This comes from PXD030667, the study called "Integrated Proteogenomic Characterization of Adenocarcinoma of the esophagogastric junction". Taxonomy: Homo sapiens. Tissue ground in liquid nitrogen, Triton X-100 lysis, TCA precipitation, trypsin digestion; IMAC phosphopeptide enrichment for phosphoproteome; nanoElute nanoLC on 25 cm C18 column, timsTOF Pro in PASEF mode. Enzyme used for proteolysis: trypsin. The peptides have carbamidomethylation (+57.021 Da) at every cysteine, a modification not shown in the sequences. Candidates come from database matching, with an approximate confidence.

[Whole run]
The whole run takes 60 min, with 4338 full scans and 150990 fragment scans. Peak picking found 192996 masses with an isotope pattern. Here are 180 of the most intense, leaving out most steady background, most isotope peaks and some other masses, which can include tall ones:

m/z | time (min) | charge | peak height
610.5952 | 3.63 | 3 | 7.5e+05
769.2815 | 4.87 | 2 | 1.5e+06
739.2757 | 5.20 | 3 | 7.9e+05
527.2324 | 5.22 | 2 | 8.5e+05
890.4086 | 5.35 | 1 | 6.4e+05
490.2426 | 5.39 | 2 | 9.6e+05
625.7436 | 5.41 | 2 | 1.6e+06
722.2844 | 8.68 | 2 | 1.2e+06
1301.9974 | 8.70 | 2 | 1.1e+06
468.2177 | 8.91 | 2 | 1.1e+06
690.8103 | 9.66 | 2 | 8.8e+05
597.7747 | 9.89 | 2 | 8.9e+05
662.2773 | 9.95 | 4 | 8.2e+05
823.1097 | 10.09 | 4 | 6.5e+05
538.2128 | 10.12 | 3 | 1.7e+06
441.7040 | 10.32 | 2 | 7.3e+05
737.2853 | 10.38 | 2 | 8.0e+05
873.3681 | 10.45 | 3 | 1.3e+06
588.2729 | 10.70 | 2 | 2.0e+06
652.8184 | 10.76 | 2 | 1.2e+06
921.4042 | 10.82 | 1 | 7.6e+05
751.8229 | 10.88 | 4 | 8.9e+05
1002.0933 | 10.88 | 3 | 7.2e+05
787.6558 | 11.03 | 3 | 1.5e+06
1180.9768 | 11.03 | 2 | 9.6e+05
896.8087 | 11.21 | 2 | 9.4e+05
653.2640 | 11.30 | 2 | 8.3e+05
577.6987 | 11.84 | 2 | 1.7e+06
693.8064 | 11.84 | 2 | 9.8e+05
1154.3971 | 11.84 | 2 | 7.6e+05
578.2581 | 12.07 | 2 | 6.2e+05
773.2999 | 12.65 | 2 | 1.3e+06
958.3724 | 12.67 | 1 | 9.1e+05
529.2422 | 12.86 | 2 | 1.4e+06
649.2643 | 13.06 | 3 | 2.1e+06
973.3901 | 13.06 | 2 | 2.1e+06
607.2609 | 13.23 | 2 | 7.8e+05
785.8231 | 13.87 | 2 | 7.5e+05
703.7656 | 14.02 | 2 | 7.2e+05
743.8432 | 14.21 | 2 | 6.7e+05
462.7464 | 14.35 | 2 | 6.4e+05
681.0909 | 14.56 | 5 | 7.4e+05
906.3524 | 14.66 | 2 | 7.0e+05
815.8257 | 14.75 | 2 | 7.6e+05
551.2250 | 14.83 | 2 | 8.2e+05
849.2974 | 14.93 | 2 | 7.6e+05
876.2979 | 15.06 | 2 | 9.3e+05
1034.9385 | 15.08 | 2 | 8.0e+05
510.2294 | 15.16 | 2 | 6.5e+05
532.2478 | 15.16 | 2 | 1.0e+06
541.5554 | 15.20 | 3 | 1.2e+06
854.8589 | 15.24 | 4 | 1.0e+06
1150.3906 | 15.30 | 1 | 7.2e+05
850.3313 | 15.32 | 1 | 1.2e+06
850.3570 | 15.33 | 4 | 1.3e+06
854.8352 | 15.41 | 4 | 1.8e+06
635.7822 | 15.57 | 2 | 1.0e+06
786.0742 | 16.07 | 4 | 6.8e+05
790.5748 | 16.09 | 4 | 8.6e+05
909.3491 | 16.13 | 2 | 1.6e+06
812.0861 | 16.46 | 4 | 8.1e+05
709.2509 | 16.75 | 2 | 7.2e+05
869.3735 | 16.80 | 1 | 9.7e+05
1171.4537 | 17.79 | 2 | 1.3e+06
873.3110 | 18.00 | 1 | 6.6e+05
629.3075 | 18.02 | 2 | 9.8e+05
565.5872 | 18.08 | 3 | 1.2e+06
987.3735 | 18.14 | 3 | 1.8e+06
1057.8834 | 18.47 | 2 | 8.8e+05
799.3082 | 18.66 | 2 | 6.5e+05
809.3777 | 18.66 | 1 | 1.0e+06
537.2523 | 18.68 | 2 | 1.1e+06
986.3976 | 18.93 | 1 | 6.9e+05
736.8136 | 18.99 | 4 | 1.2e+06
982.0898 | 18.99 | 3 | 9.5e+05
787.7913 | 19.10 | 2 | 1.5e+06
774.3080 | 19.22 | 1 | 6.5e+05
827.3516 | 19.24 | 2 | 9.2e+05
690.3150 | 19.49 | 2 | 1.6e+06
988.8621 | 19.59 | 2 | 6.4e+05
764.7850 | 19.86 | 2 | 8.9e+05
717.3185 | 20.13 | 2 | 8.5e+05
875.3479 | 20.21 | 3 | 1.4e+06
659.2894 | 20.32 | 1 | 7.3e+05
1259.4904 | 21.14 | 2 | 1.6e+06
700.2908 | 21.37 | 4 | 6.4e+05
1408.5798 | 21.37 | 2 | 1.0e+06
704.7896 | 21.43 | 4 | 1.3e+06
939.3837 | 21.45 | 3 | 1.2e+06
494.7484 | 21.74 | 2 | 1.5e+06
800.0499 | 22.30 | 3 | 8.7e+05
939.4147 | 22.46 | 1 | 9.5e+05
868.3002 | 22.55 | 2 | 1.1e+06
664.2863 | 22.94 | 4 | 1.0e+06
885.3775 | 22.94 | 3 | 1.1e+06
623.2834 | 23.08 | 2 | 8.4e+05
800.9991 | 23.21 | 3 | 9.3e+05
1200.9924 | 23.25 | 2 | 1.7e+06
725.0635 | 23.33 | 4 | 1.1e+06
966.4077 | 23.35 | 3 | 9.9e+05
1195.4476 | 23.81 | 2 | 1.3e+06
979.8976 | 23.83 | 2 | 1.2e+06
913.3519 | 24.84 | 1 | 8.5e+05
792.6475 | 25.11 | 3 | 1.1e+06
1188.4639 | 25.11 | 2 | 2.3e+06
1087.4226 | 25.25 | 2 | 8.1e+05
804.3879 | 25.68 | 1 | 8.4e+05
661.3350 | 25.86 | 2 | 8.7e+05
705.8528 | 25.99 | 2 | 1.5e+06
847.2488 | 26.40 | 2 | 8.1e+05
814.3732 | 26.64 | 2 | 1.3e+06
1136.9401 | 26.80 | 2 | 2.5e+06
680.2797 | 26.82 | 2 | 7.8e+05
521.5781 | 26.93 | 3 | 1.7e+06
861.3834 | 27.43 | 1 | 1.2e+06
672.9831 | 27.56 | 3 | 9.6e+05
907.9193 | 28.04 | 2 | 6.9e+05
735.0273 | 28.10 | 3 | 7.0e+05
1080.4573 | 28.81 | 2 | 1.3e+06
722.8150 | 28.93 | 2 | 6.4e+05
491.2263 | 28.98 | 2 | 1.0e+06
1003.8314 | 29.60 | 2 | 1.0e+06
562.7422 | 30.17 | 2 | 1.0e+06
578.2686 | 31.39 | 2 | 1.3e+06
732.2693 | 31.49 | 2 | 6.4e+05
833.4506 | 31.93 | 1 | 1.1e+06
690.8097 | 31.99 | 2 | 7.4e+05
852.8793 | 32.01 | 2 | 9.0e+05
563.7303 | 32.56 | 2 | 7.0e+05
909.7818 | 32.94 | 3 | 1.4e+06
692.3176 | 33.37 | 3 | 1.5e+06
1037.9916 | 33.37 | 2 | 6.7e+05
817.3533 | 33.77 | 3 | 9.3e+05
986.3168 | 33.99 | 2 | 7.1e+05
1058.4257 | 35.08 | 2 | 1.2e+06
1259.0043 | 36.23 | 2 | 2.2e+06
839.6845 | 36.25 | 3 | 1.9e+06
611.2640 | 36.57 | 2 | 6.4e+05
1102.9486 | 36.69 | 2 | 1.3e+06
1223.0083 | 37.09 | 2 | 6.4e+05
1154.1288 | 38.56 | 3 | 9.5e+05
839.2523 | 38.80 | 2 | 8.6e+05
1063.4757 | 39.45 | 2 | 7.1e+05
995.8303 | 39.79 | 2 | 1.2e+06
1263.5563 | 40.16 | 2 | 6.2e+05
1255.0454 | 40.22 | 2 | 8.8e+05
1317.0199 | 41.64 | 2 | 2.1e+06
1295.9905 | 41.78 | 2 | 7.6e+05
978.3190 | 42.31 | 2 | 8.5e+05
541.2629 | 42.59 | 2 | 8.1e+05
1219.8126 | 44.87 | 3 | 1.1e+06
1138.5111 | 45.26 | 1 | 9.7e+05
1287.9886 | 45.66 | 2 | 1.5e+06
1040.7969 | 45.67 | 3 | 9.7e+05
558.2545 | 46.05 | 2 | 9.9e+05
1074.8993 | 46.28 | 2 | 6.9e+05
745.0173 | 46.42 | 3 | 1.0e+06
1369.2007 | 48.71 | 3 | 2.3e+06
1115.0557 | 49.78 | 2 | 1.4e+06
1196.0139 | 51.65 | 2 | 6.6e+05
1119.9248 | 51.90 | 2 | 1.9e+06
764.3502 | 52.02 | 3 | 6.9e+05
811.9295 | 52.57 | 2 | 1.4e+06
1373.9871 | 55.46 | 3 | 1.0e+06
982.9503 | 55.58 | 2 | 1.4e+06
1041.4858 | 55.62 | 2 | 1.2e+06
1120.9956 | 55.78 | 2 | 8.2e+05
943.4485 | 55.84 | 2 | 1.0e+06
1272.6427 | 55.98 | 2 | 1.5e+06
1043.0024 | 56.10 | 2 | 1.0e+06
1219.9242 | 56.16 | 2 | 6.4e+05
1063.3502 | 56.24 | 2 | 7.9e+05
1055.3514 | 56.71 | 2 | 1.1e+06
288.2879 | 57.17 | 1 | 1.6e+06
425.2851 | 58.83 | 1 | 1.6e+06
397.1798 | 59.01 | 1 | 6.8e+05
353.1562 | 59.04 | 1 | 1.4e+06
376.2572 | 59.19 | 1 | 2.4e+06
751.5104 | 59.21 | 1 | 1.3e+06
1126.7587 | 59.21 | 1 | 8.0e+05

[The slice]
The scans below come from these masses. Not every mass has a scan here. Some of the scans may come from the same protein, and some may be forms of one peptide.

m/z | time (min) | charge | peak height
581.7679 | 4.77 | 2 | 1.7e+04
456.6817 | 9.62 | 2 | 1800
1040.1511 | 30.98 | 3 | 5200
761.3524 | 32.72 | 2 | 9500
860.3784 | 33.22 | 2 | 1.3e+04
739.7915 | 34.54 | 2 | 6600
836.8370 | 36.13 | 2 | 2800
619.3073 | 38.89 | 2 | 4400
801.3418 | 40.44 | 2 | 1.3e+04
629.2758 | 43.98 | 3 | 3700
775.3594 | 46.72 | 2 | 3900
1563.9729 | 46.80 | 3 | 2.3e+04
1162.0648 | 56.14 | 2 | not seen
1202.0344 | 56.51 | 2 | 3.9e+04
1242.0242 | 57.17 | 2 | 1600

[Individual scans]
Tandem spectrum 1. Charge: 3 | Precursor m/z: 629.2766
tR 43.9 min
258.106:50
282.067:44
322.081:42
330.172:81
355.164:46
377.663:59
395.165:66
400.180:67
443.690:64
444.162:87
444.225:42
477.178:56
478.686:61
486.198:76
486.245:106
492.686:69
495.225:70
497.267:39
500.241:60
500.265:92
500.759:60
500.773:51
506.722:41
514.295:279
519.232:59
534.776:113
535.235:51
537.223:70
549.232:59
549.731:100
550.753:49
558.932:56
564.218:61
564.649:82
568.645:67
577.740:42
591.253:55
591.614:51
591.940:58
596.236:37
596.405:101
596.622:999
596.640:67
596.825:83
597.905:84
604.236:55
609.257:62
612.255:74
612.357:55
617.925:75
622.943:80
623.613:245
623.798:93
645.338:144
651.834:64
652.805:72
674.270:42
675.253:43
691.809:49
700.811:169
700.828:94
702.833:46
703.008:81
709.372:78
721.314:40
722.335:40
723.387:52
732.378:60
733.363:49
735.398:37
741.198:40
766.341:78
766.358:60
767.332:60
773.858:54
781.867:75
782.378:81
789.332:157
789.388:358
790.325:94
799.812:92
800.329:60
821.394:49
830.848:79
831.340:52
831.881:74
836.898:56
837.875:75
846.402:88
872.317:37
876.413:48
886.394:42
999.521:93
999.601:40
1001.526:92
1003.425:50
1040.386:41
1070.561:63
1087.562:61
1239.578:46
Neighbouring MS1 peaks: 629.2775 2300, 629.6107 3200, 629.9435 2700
Peptide: NEQASVEELPEGGAT[+79.9663]FK
ID confidence: 80%
Other candidates: NEQAS[+79.9663]VEELPEGGATFK [5%]
These differ only in where the modification sits.
Protein: Zinc finger protein 407 (ZNF407, Q9C0G0)
Peak annotations, taking the likeliest candidate:
789.332  y7
395.165  y7^2+
443.690  y8^2+
500.241  y9^2+
722.335  y13^2+
886.394  y16^2+
612.255  b6-NH3
596.622  precursor-H3PO4^3+
623.613  precursor-NH3^3+

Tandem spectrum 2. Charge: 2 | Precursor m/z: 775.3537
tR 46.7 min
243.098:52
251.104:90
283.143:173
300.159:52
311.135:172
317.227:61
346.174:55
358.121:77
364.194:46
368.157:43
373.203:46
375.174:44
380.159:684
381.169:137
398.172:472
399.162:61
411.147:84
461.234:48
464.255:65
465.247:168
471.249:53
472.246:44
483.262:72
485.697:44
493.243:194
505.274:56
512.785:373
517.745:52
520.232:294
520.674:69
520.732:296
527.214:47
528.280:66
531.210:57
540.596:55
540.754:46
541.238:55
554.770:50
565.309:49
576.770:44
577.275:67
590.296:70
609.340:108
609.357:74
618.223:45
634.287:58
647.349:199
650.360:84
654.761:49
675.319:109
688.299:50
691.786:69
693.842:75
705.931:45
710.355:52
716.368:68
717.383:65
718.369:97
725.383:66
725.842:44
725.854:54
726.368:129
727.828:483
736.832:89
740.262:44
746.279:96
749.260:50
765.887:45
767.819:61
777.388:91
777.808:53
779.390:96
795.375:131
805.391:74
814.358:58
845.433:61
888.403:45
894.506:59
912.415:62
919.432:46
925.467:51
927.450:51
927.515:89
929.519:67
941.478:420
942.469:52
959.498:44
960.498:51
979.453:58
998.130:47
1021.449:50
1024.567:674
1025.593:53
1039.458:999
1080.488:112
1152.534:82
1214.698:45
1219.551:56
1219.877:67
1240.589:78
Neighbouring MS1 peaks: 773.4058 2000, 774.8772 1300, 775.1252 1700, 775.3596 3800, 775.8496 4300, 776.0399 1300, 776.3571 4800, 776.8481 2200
Peptide: FYSLPQS[+79.9663]PQQFK
ID confidence: 90%
Other candidates: none
Protein: Aspartate--tRNA ligase, mitochondrial (DARS2, Q6PI48)
Peak annotations:
647.349  y5
814.358  y6
1039.458  y8
520.232  y8^2+
1152.534  y9
576.770  y9^2+
311.135  b2
398.172  b3
716.368  y6-H3PO4
399.162  y6-NH3^2+
941.478  y8-H3PO4
1021.449  y8-H2O
471.249  y8-H3PO4^2+
380.159  b3-H2O
493.243  b4-H2O
590.296  b5-H2O
718.369  b6-H2O
805.391  b7-H3PO4
283.143  a2
726.368  precursor-H3PO4^2+
618.223  PQS[+79.9663]PQ internal
746.279  PQS[+79.9663]PQQ internal
520.732  y8^2+ 13C

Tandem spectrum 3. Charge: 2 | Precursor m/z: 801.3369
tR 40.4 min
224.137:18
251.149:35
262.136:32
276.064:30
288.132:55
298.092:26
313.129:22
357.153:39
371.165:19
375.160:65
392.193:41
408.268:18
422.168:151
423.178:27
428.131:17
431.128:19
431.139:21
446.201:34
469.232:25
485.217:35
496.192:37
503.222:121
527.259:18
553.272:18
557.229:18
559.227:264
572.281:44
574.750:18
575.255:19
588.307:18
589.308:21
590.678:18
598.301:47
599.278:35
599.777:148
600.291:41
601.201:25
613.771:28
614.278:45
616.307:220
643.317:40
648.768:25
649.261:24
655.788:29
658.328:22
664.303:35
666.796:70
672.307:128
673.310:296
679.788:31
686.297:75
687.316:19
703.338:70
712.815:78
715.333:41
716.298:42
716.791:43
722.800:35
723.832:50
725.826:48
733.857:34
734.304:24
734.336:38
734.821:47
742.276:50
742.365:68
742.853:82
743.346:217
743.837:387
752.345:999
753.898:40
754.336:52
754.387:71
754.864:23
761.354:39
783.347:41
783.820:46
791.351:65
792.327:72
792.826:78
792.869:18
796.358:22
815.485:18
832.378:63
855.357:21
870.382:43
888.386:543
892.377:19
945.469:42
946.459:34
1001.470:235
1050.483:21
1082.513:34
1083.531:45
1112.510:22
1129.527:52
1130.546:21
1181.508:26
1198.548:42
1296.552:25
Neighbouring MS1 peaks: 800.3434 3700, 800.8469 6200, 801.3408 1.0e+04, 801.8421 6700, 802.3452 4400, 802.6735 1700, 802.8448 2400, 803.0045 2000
Peptide: GTFS[+79.9663]QLSELHCDK
ID confidence: 99%
Other candidates: none
Protein: Hemoglobin subunit delta (HBD, P02042) (or a close relative)
Peak annotations:
262.136  y2
422.168  y3
559.227  y4
672.307  y5
888.386  y7
1001.470  y8
1129.527  y9
648.768  y10^2+
601.201  b5
783.347  y6-H2O
870.382  y7-H2O
1112.510  y9-NH3
1198.548  y10-H3PO4
599.777  y10-H3PO4^2+
673.310  y11-H3PO4^2+
723.832  y12-H3PO4^2+
288.132  b3-H2O
375.160  b4-H3PO4
503.222  b5-H3PO4
616.307  b6-H3PO4
703.338  b7-H3PO4
832.378  b8-H3PO4
945.469  b9-H3PO4
1082.513  b10-H3PO4
752.345  precursor-H3PO4^2+
792.327  precursor-H2O^2+
792.826  precursor-NH3^2+
251.149  LH internal
276.064  CD internal

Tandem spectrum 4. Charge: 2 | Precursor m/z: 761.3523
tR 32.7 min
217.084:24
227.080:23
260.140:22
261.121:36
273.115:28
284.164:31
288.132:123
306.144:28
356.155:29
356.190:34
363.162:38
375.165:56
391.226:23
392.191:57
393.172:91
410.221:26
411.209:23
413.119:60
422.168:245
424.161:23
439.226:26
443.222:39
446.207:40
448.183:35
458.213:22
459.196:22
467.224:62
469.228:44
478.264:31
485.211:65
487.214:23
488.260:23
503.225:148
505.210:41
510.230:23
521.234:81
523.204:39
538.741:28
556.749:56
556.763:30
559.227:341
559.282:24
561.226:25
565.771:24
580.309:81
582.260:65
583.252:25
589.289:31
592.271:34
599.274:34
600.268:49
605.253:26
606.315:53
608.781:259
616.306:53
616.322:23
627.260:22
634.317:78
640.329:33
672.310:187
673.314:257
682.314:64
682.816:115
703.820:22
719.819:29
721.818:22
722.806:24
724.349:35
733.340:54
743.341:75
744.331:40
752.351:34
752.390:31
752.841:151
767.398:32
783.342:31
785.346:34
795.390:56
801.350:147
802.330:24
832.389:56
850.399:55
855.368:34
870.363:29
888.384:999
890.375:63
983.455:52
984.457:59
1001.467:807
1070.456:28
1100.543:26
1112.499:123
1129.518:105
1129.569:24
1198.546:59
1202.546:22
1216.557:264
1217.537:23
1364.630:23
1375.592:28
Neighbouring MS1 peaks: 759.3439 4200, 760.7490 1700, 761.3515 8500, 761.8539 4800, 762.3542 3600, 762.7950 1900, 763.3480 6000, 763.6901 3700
Against scan 3, the neutral mass is about 79.97 Da lighter. Shared peaks include scan 3's y3, y4, y5, y7, y8 and y9. Shifted by that mass, divided by the ion's charge: that scan's b5 to 521.234, y10^2+ to 608.781.
Peptide: GTFSQLSELHCDK
ID confidence: 99%
Other candidates: none
Protein: Hemoglobin subunit delta (HBD, P02042) (or a close relative)
Peak annotations:
422.168  y3
559.227  y4
672.310  y5
801.350  y6
888.384  y7
1001.467  y8
1129.518  y9
1216.557  y10
608.781  y10^2+
682.314  y11^2+
306.144  b3
393.172  b4
521.234  b5
634.317  b6
850.399  b8
1100.543  b10
1375.592  b12
783.342  y6-H2O
870.363  y7-H2O
983.455  y8-H2O
1112.499  y9-NH3
556.749  y9-NH3^2+
1198.546  y10-H2O
600.268  y10-NH3^2+
673.314  y11-H2O^2+
288.132  b3-H2O
375.165  b4-H2O
503.225  b5-H2O
616.306  b6-H2O
832.389  b8-H2O
752.351  precursor-H2O^2+
752.841  precursor-NH3^2+
363.162  FSQ internal
413.119  HCD internal
467.224  SELH internal
984.457  y8-H2O 13C

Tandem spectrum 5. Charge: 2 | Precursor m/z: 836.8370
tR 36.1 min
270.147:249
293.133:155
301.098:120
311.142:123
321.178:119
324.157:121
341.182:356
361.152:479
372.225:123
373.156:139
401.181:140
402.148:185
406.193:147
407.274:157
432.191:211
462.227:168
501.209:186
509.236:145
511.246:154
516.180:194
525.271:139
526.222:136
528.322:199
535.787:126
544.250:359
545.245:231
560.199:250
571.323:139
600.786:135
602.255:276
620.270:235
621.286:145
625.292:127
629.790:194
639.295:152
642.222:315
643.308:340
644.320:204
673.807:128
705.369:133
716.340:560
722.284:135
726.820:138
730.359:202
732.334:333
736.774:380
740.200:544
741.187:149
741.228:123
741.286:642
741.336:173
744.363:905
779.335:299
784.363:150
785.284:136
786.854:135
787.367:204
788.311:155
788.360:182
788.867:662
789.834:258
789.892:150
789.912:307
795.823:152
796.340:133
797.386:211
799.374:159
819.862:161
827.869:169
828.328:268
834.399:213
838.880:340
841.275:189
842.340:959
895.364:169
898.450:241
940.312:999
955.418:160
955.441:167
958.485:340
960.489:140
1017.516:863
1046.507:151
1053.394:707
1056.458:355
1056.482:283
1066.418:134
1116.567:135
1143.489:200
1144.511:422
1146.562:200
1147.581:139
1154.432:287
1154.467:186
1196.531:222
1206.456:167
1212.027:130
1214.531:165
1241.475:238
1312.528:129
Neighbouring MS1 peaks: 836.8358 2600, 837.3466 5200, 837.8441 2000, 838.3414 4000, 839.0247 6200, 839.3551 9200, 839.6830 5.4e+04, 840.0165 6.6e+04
Peptide: SLCASTLTVS[+79.9663]SGSS[+79.9663]R
ID confidence: 30%
Other candidates: SLCASTLTVS[+79.9663]SGS[+79.9663]SR [25%]; SLCASTLTVS[+79.9663]S[+79.9663]GSSR [20%]; SLCASTLTVSS[+79.9663]GSS[+79.9663]R [10%]
These differ only in where the modification sits.
Protein: Protein WWC3 (WWC3, Q9ULE0)
Peak annotations, taking the likeliest candidate:
740.200  y6
940.312  y8
1053.394  y9
1154.432  y10
1241.475  y11
1312.528  y12
736.774  y13^2+
361.152  b3
432.191  b4
620.270  b6
834.399  b8
642.222  y6-H3PO4
741.286  y7-H3PO4
842.340  y8-H3PO4
955.418  y9-H3PO4
1056.482  y10-H3PO4
1143.489  y11-H3PO4
1214.531  y12-H3PO4
501.209  b5-H2O
602.255  b6-H2O
828.328  precursor-NH3^2+

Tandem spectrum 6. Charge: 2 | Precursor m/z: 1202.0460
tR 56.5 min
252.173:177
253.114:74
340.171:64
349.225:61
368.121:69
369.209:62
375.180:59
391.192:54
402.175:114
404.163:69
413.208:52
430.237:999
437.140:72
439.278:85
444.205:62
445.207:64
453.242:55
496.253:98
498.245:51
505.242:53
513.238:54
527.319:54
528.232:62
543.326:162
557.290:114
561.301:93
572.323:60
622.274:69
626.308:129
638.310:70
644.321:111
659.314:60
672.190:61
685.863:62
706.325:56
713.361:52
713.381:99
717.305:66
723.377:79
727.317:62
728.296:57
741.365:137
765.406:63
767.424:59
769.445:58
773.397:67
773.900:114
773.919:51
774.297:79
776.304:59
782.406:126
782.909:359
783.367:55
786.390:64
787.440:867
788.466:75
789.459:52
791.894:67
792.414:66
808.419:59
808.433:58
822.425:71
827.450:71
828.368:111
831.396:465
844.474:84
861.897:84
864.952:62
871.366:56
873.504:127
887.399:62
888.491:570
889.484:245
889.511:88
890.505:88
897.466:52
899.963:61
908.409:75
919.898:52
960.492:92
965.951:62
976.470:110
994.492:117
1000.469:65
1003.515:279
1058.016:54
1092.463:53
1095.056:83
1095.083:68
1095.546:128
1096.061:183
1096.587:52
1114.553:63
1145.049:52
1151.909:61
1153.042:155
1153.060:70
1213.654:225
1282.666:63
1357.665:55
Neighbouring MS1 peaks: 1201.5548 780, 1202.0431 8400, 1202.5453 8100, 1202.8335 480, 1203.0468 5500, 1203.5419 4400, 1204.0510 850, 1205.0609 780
Peptide: S[+79.9663]SLSSLSPPSS[+79.9663]PLDTPFLPASR
ID confidence: 45%
Other candidates: SS[+79.9663]LSSLSPPSS[+79.9663]PLDTPFLPASR [20%]; SSLSSLS[+79.9663]PPSS[+79.9663]PLDTPFLPASR [20%]
These differ only in where the modification sits.
Protein: Protein WWC3 (WWC3, Q9ULE0)
Peak annotations, taking the likeliest candidate:
430.237  y4
543.326  y5
787.440  y7
888.491  y8
1003.515  y9
1213.654  y11
831.396  y15^2+
368.121  b3
413.208  y4-NH3
1282.666  y12-H3PO4
782.406  y15-H3PO4^2+
437.140  b4-H2O
444.205  b5-H3PO4
557.290  b6-H3PO4
644.321  b7-H3PO4
741.365  b8-H3PO4
1092.463  b11-H3PO4
1153.060  precursor-H3PO4^2+
369.209  LPAS internal

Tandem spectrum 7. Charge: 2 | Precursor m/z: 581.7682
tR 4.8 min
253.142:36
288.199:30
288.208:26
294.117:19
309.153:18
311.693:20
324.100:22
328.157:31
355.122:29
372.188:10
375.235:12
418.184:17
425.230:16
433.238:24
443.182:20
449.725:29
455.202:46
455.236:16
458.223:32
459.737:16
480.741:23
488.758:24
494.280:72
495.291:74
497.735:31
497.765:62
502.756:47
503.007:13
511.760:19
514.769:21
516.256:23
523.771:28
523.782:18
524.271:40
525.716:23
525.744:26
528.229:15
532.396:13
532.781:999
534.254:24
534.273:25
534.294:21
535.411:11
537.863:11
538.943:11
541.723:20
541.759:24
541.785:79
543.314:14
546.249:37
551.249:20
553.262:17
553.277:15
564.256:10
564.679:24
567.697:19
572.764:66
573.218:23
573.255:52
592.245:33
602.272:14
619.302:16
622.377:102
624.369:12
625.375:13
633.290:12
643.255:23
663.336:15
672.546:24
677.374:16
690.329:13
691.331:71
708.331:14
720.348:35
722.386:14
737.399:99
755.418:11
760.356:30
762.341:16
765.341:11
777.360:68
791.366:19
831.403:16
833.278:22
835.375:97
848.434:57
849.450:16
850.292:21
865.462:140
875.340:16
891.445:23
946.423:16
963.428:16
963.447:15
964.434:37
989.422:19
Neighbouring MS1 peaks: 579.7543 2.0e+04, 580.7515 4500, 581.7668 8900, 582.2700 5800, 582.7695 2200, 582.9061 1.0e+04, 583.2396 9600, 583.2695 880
Peptide: AQQDKHS[+79.9663]LR
ID confidence: 99%
Other candidates: none
Protein: Choline transporter-like protein 3 (SLC44A3, Q8N4M1)
Peak annotations:
288.199  y2
455.202  y3
592.245  y4
720.348  y5
835.375  y6
418.184  y6^2+
963.447  y7
546.249  y8^2+
328.157  b3
443.182  b4
708.331  b6
875.340  b7
494.280  y4-H3PO4
622.377  y5-H3PO4
311.693  y5-H3PO4^2+
737.399  y6-H3PO4
865.462  y7-H3PO4
946.423  y7-NH3
433.238  y7-H3PO4^2+
553.277  b5-H2O
690.329  b6-H2O
777.360  b7-H3PO4
532.781  precursor-H3PO4^2+
572.764  precursor-H2O^2+
573.255  precursor-NH3^2+

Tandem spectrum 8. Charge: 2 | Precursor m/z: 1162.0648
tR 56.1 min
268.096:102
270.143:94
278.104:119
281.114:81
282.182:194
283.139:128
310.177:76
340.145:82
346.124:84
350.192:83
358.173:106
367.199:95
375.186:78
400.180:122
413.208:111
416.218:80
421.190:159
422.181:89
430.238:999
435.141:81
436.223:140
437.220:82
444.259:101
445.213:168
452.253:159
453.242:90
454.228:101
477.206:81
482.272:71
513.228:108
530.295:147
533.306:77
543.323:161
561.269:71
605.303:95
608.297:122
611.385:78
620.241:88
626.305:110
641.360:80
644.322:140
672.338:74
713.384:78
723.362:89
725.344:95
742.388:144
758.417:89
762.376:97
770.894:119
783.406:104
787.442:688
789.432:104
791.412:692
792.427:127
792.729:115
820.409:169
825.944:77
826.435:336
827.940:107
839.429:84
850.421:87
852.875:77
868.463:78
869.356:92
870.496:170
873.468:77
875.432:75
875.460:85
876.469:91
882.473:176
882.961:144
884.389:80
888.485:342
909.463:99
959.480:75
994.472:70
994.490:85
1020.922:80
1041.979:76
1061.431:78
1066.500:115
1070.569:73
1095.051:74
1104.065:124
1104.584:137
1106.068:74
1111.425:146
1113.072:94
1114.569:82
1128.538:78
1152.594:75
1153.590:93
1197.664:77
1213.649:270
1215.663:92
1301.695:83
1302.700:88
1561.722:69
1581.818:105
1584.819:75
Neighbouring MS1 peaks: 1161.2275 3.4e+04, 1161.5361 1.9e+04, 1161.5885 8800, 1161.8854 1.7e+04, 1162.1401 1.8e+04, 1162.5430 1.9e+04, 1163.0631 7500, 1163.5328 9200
Peptide: SSLSSLS[+79.9663]PPSSPLDTPFLPASR
ID confidence: 75%
Other candidates: SSLSS[+79.9663]LSPPSSPLDTPFLPASR [10%]
These differ only in where the modification sits.
Protein: Protein WWC3 (WWC3, Q9ULE0)
Peak annotations, taking the likeliest candidate:
430.238  y4
543.323  y5
787.442  y7
888.485  y8
1213.649  y11
1581.818  y15
791.412  y15^2+
375.186  b4
413.208  y4-NH3
270.143  b3-H2O
644.322  b7-H3PO4
1113.072  precursor-H3PO4^2+

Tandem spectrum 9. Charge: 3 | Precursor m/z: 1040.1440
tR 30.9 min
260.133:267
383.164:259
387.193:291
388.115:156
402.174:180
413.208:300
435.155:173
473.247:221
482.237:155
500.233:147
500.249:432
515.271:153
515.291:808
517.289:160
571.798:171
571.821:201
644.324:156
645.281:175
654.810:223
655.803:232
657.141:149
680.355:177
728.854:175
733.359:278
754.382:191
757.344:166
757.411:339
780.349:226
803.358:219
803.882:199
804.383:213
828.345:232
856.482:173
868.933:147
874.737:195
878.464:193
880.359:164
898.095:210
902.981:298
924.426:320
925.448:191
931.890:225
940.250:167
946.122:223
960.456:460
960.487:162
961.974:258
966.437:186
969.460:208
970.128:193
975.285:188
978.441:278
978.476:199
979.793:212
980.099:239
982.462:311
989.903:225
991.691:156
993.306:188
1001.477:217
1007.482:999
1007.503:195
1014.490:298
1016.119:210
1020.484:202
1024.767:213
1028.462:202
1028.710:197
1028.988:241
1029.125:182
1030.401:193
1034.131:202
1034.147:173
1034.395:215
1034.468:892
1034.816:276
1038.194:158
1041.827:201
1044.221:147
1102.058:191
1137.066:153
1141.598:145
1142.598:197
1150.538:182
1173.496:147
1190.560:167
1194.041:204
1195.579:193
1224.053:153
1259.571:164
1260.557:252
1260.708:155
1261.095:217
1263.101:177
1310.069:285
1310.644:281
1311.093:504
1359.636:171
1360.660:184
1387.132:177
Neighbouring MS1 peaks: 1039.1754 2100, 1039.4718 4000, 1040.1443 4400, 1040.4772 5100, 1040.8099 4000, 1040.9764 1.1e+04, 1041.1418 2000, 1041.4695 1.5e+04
Peptide: NAGSAVTMSDEHANKPAES[+79.9663]PTSVLEKPDR
ID confidence: 80%
Other candidates: NAGSAVTMSDEHANKPAESPTS[+79.9663]VLEKPDR [5%]
These differ only in where the modification sits.
Protein: Zinc finger protein 407 (ZNF407, Q9C0G0)
Peak annotations, taking the likeliest candidate:
387.193  y3
515.291  y4
644.324  y5
757.411  y6
856.482  y7
1141.598  y10
654.810  y11^2+
924.426  y16^2+
1150.538  y20^2+
1194.041  y21^2+
1259.571  y22^2+
1310.069  y23^2+
1359.636  y24^2+
978.441  y27^3+
500.249  b6
757.344  b15^2+
754.382  y14-H3PO4^2+
1261.095  y23-H3PO4^2+
1310.644  y24-H3PO4^2+
383.164  b5-H2O
482.237  b6-H2O
1007.482  precursor-H3PO4^3+
1034.147  precursor-H2O^3+
1034.468  precursor-NH3^3+
435.155  TMSD internal
1142.598  y10 13C

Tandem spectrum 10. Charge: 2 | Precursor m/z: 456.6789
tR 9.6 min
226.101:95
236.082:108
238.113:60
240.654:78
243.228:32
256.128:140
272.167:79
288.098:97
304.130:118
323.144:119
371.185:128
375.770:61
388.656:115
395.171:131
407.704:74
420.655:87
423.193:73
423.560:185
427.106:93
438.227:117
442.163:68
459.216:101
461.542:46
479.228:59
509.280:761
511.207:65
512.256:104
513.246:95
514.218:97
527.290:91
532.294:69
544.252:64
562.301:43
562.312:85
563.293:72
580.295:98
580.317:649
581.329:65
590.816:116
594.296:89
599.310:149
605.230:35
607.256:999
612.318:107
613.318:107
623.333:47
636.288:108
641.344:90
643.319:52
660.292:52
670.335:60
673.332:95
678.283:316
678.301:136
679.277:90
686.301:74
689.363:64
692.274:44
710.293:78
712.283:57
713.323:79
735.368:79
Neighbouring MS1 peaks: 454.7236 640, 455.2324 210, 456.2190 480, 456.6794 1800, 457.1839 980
Peptide: unknown

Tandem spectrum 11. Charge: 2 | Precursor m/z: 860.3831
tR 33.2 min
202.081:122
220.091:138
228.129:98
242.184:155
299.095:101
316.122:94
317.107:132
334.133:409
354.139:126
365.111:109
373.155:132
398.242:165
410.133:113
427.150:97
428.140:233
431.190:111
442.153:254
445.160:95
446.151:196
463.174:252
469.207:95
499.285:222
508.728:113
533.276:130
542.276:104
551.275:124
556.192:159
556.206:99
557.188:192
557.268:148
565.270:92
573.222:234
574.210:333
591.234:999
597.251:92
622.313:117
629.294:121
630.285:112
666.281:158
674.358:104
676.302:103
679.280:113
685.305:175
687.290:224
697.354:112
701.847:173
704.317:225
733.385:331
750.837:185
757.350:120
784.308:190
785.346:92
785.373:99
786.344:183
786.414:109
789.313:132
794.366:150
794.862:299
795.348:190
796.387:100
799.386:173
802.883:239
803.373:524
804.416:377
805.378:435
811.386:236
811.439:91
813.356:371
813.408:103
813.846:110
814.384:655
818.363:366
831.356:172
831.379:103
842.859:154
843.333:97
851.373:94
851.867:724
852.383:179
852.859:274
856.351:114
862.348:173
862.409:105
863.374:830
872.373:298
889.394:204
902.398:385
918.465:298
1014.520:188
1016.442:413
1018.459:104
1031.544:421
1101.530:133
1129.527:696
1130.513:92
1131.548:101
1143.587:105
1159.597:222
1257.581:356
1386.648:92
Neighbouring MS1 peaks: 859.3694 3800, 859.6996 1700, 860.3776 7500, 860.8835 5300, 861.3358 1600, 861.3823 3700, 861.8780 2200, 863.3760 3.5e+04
Peptide: LKS[+79.9663]STSFANIQENSN
ID confidence: 50%
Other candidates: LKSS[+79.9663]TSFANIQENSN [45%]; LKSST[+79.9663]SFANIQENSN [5%]
These differ only in where the modification sits.
Protein: Osteopetrosis-associated transmembrane protein 1 (OSTM1, Q86WC4)
Peak annotations, taking the likeliest candidate:
220.091  y2
334.133  y3
463.174  y4
591.234  y5
704.317  y6
818.363  y7
889.394  y8
242.184  b2
831.356  b7
902.398  b8
1016.442  b9
508.728  b9^2+
1129.527  b10
565.270  b10^2+
1257.581  b11
629.294  b11^2+
750.837  b13^2+
202.081  y2-H2O
316.122  y3-H2O
317.107  y3-NH3
445.160  y4-H2O
446.151  y4-NH3
573.222  y5-H2O
574.210  y5-NH3
687.290  y6-NH3
872.373  y8-NH3
1018.459  y9-H2O
398.242  b4-H3PO4
499.285  b5-H3PO4
666.281  b6-H2O
733.385  b7-H3PO4
813.356  b7-H2O
804.416  b8-H3PO4
918.465  b9-H3PO4
1031.544  b10-H3PO4
1159.597  b11-H3PO4
685.305  b12-NH3^2+
701.847  b13-H3PO4^2+
785.346  b14-H2O^2+
1101.530  a10
811.386  precursor-H3PO4^2+
851.373  precursor-H2O^2+
851.867  precursor-NH3^2+

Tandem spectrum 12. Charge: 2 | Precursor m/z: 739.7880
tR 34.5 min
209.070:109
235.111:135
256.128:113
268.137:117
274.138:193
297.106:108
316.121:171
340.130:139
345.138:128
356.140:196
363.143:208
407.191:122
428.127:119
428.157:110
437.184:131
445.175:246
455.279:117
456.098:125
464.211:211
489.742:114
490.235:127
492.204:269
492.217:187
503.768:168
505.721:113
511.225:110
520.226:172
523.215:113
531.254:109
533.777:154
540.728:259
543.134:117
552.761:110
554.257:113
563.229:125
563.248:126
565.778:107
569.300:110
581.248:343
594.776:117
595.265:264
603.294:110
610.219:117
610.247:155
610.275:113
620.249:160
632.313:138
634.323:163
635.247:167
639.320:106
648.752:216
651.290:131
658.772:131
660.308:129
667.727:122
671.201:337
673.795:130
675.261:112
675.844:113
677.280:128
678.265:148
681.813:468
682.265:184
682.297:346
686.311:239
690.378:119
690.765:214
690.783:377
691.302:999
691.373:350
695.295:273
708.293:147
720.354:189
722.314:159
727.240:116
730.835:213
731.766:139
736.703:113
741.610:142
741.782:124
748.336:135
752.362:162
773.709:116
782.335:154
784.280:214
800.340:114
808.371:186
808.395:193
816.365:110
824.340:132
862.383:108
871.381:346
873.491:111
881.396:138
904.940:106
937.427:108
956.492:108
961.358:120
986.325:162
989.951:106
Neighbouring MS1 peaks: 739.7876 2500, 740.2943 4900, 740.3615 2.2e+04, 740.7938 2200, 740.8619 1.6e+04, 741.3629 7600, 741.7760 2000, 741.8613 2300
Peptide: SSTSFANIQENS[+79.9663]N
ID confidence: 99%
Other candidates: none
Protein: Osteopetrosis-associated transmembrane protein 1 (OSTM1, Q86WC4)
Peak annotations:
543.134  y4
671.201  y5
784.280  y6
363.143  b4
581.248  b6
695.295  b7
808.395  b8
316.121  y3-H3PO4
445.175  y4-H3PO4
686.311  y6-H3PO4
800.340  y7-H3PO4
871.381  y8-H3PO4
345.138  b4-H2O
492.204  b5-H2O
563.248  b6-H2O
677.280  b7-H2O
678.265  b7-NH3

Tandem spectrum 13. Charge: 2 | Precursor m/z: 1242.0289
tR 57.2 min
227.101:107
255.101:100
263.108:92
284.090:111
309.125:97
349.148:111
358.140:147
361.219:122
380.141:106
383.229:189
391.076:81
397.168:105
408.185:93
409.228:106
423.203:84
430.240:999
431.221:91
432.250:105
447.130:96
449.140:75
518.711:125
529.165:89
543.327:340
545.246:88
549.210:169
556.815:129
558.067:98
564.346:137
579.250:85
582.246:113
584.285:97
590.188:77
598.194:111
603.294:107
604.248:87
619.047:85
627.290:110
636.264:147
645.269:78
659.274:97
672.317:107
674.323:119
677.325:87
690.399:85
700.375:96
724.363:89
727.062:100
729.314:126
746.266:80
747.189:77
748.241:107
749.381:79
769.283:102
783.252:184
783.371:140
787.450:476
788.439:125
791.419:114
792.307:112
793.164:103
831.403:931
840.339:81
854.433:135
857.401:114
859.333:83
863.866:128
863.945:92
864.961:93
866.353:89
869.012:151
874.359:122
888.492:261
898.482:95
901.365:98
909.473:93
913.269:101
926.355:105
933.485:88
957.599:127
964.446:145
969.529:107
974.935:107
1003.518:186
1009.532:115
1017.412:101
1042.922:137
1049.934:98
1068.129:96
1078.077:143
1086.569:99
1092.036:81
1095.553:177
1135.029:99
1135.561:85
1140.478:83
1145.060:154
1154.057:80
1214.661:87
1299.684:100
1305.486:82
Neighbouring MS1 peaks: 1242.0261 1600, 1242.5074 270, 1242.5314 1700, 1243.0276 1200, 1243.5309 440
Peptide: S[+79.9663]SLSSLS[+79.9663]PPSS[+79.9663]PLDTPFLPASR
ID confidence: 15%
Other candidates: SSLS[+79.9663]SLS[+79.9663]PPSS[+79.9663]PLDTPFLPASR [10%]; SS[+79.9663]LSSLS[+79.9663]PPSS[+79.9663]PLDTPFLPASR [5%]; SSLSS[+79.9663]LS[+79.9663]PPSS[+79.9663]PLDTPFLPASR [5%]
These differ only in where the modification sits.
Protein: Protein WWC3 (WWC3, Q9ULE0), if the peptide is right
Peak annotations, taking the likeliest candidate:
430.240  y4
543.327  y5
690.399  y6
787.450  y7
888.492  y8
1003.518  y9
831.403  y15^2+

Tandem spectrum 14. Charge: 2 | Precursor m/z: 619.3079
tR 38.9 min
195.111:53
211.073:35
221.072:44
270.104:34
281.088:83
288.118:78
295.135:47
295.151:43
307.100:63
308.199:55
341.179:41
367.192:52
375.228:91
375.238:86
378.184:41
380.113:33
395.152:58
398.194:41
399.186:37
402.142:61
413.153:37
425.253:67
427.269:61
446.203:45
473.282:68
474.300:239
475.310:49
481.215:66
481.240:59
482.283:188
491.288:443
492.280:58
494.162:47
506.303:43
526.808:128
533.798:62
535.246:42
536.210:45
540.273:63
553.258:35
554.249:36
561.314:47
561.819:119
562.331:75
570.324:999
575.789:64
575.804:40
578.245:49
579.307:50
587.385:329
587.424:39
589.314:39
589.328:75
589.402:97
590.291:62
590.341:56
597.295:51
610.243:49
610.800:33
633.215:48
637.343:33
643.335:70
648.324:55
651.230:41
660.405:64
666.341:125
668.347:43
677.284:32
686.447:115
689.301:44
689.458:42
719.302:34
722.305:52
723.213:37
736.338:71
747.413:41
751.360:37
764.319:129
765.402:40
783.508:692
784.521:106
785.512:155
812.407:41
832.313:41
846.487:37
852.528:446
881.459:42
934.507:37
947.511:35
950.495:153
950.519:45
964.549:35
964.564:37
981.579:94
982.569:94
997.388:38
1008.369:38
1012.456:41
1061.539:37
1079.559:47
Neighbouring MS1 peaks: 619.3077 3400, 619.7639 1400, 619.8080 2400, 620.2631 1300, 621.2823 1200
Peptide: SAES[+79.9663]PVLVVTR
ID confidence: 99%
Other candidates: none
Protein: Zinc finger protein 407 (ZNF407, Q9C0G0)
Peak annotations:
375.238  y3
474.300  y4
587.385  y5
686.447  y6
783.508  y7
950.495  y8
1079.559  y9
540.273  y9^2+
575.804  y10^2+
288.118  b3
651.230  b6
764.319  b7
852.528  y8-H3PO4
981.579  y9-H3PO4
1061.539  y9-H2O
491.288  y9-H3PO4^2+
526.808  y10-H3PO4^2+
270.104  b3-H2O
553.258  b6-H3PO4
633.215  b6-H2O
666.341  b7-H3PO4
765.402  b8-H3PO4
570.324  precursor-H3PO4^2+
610.800  precursor-NH3^2+

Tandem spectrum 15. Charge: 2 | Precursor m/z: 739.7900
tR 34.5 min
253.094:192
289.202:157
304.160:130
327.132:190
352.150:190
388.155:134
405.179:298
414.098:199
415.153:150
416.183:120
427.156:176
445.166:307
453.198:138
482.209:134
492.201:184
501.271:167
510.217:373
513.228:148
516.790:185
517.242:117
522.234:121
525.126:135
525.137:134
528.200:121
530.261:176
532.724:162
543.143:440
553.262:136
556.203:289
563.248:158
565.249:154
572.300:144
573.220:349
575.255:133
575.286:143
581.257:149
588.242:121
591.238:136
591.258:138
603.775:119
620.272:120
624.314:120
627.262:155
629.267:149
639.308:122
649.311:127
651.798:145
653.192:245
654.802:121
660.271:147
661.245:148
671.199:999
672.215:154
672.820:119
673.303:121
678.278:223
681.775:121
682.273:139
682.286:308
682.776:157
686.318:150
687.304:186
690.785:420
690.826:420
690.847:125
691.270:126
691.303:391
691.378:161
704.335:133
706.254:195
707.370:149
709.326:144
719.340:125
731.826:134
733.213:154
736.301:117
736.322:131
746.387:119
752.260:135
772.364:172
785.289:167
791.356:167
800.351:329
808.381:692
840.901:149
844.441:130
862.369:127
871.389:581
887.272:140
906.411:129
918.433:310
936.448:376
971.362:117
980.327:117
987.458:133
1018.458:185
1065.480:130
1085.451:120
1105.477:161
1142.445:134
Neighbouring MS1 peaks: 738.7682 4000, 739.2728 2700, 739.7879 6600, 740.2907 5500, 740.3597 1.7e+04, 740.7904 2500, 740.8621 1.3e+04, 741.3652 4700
The same precursor as scan 12 and at about the same time. The peaks in common include scan 12's b6, b8, y4 and y5.
Peptide: SSTSFANIQENS[+79.9663]N
ID confidence: 99%
Other candidates: none
Protein: Osteopetrosis-associated transmembrane protein 1 (OSTM1, Q86WC4)
Peak annotations:
414.098  y3
543.143  y4
671.199  y5
510.217  b5
581.257  b6
808.381  b8
936.448  b9
1065.480  b10
445.166  y4-H3PO4
525.137  y4-H2O
573.220  y5-H3PO4
653.192  y5-H2O
800.351  y7-H3PO4
871.389  y8-H3PO4
1018.458  y9-H3PO4
1105.477  y10-H3PO4
492.201  b5-H2O
563.248  b6-H2O
678.278  b7-NH3
791.356  b8-NH3
918.433  b9-H2O
553.262  a6

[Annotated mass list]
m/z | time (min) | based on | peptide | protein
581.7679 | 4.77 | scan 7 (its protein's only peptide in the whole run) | AQQDKHS[+79.9663]LR | SLC44A3 (rests on one peptide)
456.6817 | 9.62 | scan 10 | unassigned | -
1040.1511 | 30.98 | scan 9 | NAGSAVTMSDEHANKPAES[+79.9663]PTSVLEKPDR (site uncertain) | ZNF407
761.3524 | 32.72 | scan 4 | GTFSQLSELHCDK | HBD (or a close relative)
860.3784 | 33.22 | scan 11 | LKS[+79.9663]STSFANIQENSN (site uncertain) | OSTM1
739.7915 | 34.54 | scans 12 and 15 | SSTSFANIQENS[+79.9663]N | OSTM1
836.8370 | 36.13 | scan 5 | SLCASTLTVS[+79.9663]SGSS[+79.9663]R (site uncertain) | WWC3
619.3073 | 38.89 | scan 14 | SAES[+79.9663]PVLVVTR | ZNF407
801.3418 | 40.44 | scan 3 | GTFS[+79.9663]QLSELHCDK | HBD (or a close relative)
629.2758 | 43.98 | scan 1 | NEQASVEELPEGGAT[+79.9663]FK (site uncertain) | ZNF407
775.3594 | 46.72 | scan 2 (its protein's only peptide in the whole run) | FYSLPQS[+79.9663]PQQFK | DARS2 (rests on one peptide)
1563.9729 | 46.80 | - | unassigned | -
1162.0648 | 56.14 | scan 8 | SSLSSLS[+79.9663]PPSSPLDTPFLPASR (site uncertain) | WWC3
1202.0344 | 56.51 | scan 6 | S[+79.9663]SLSSLSPPSS[+79.9663]PLDTPFLPASR (site uncertain) | WWC3
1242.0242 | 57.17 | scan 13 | S[+79.9663]SLSSLS[+79.9663]PPSS[+79.9663]PLDTPFLPASR (only a guess) | WWC3, if the peptide is right

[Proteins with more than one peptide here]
- Scans 1, 9 and 14: 3 peptides of Zinc finger protein 407 (ZNF407, Q9C0G0). These scans cover residues 934-962, 1259-1269 and 1471-1487 of its 2248 residues.
- Scans 5, 6 and 8: 2 peptides of Protein WWC3 (WWC3, Q9ULE0). These scans cover residues 479-493 and 580-601 of its 1216 residues. Scan 13 may belong here too.
- Scans 11, 12 and 15: 2 peptides of Osteopetrosis-associated transmembrane protein 1 (OSTM1, Q86WC4). These scans cover residues 320-334 of its 334 residues.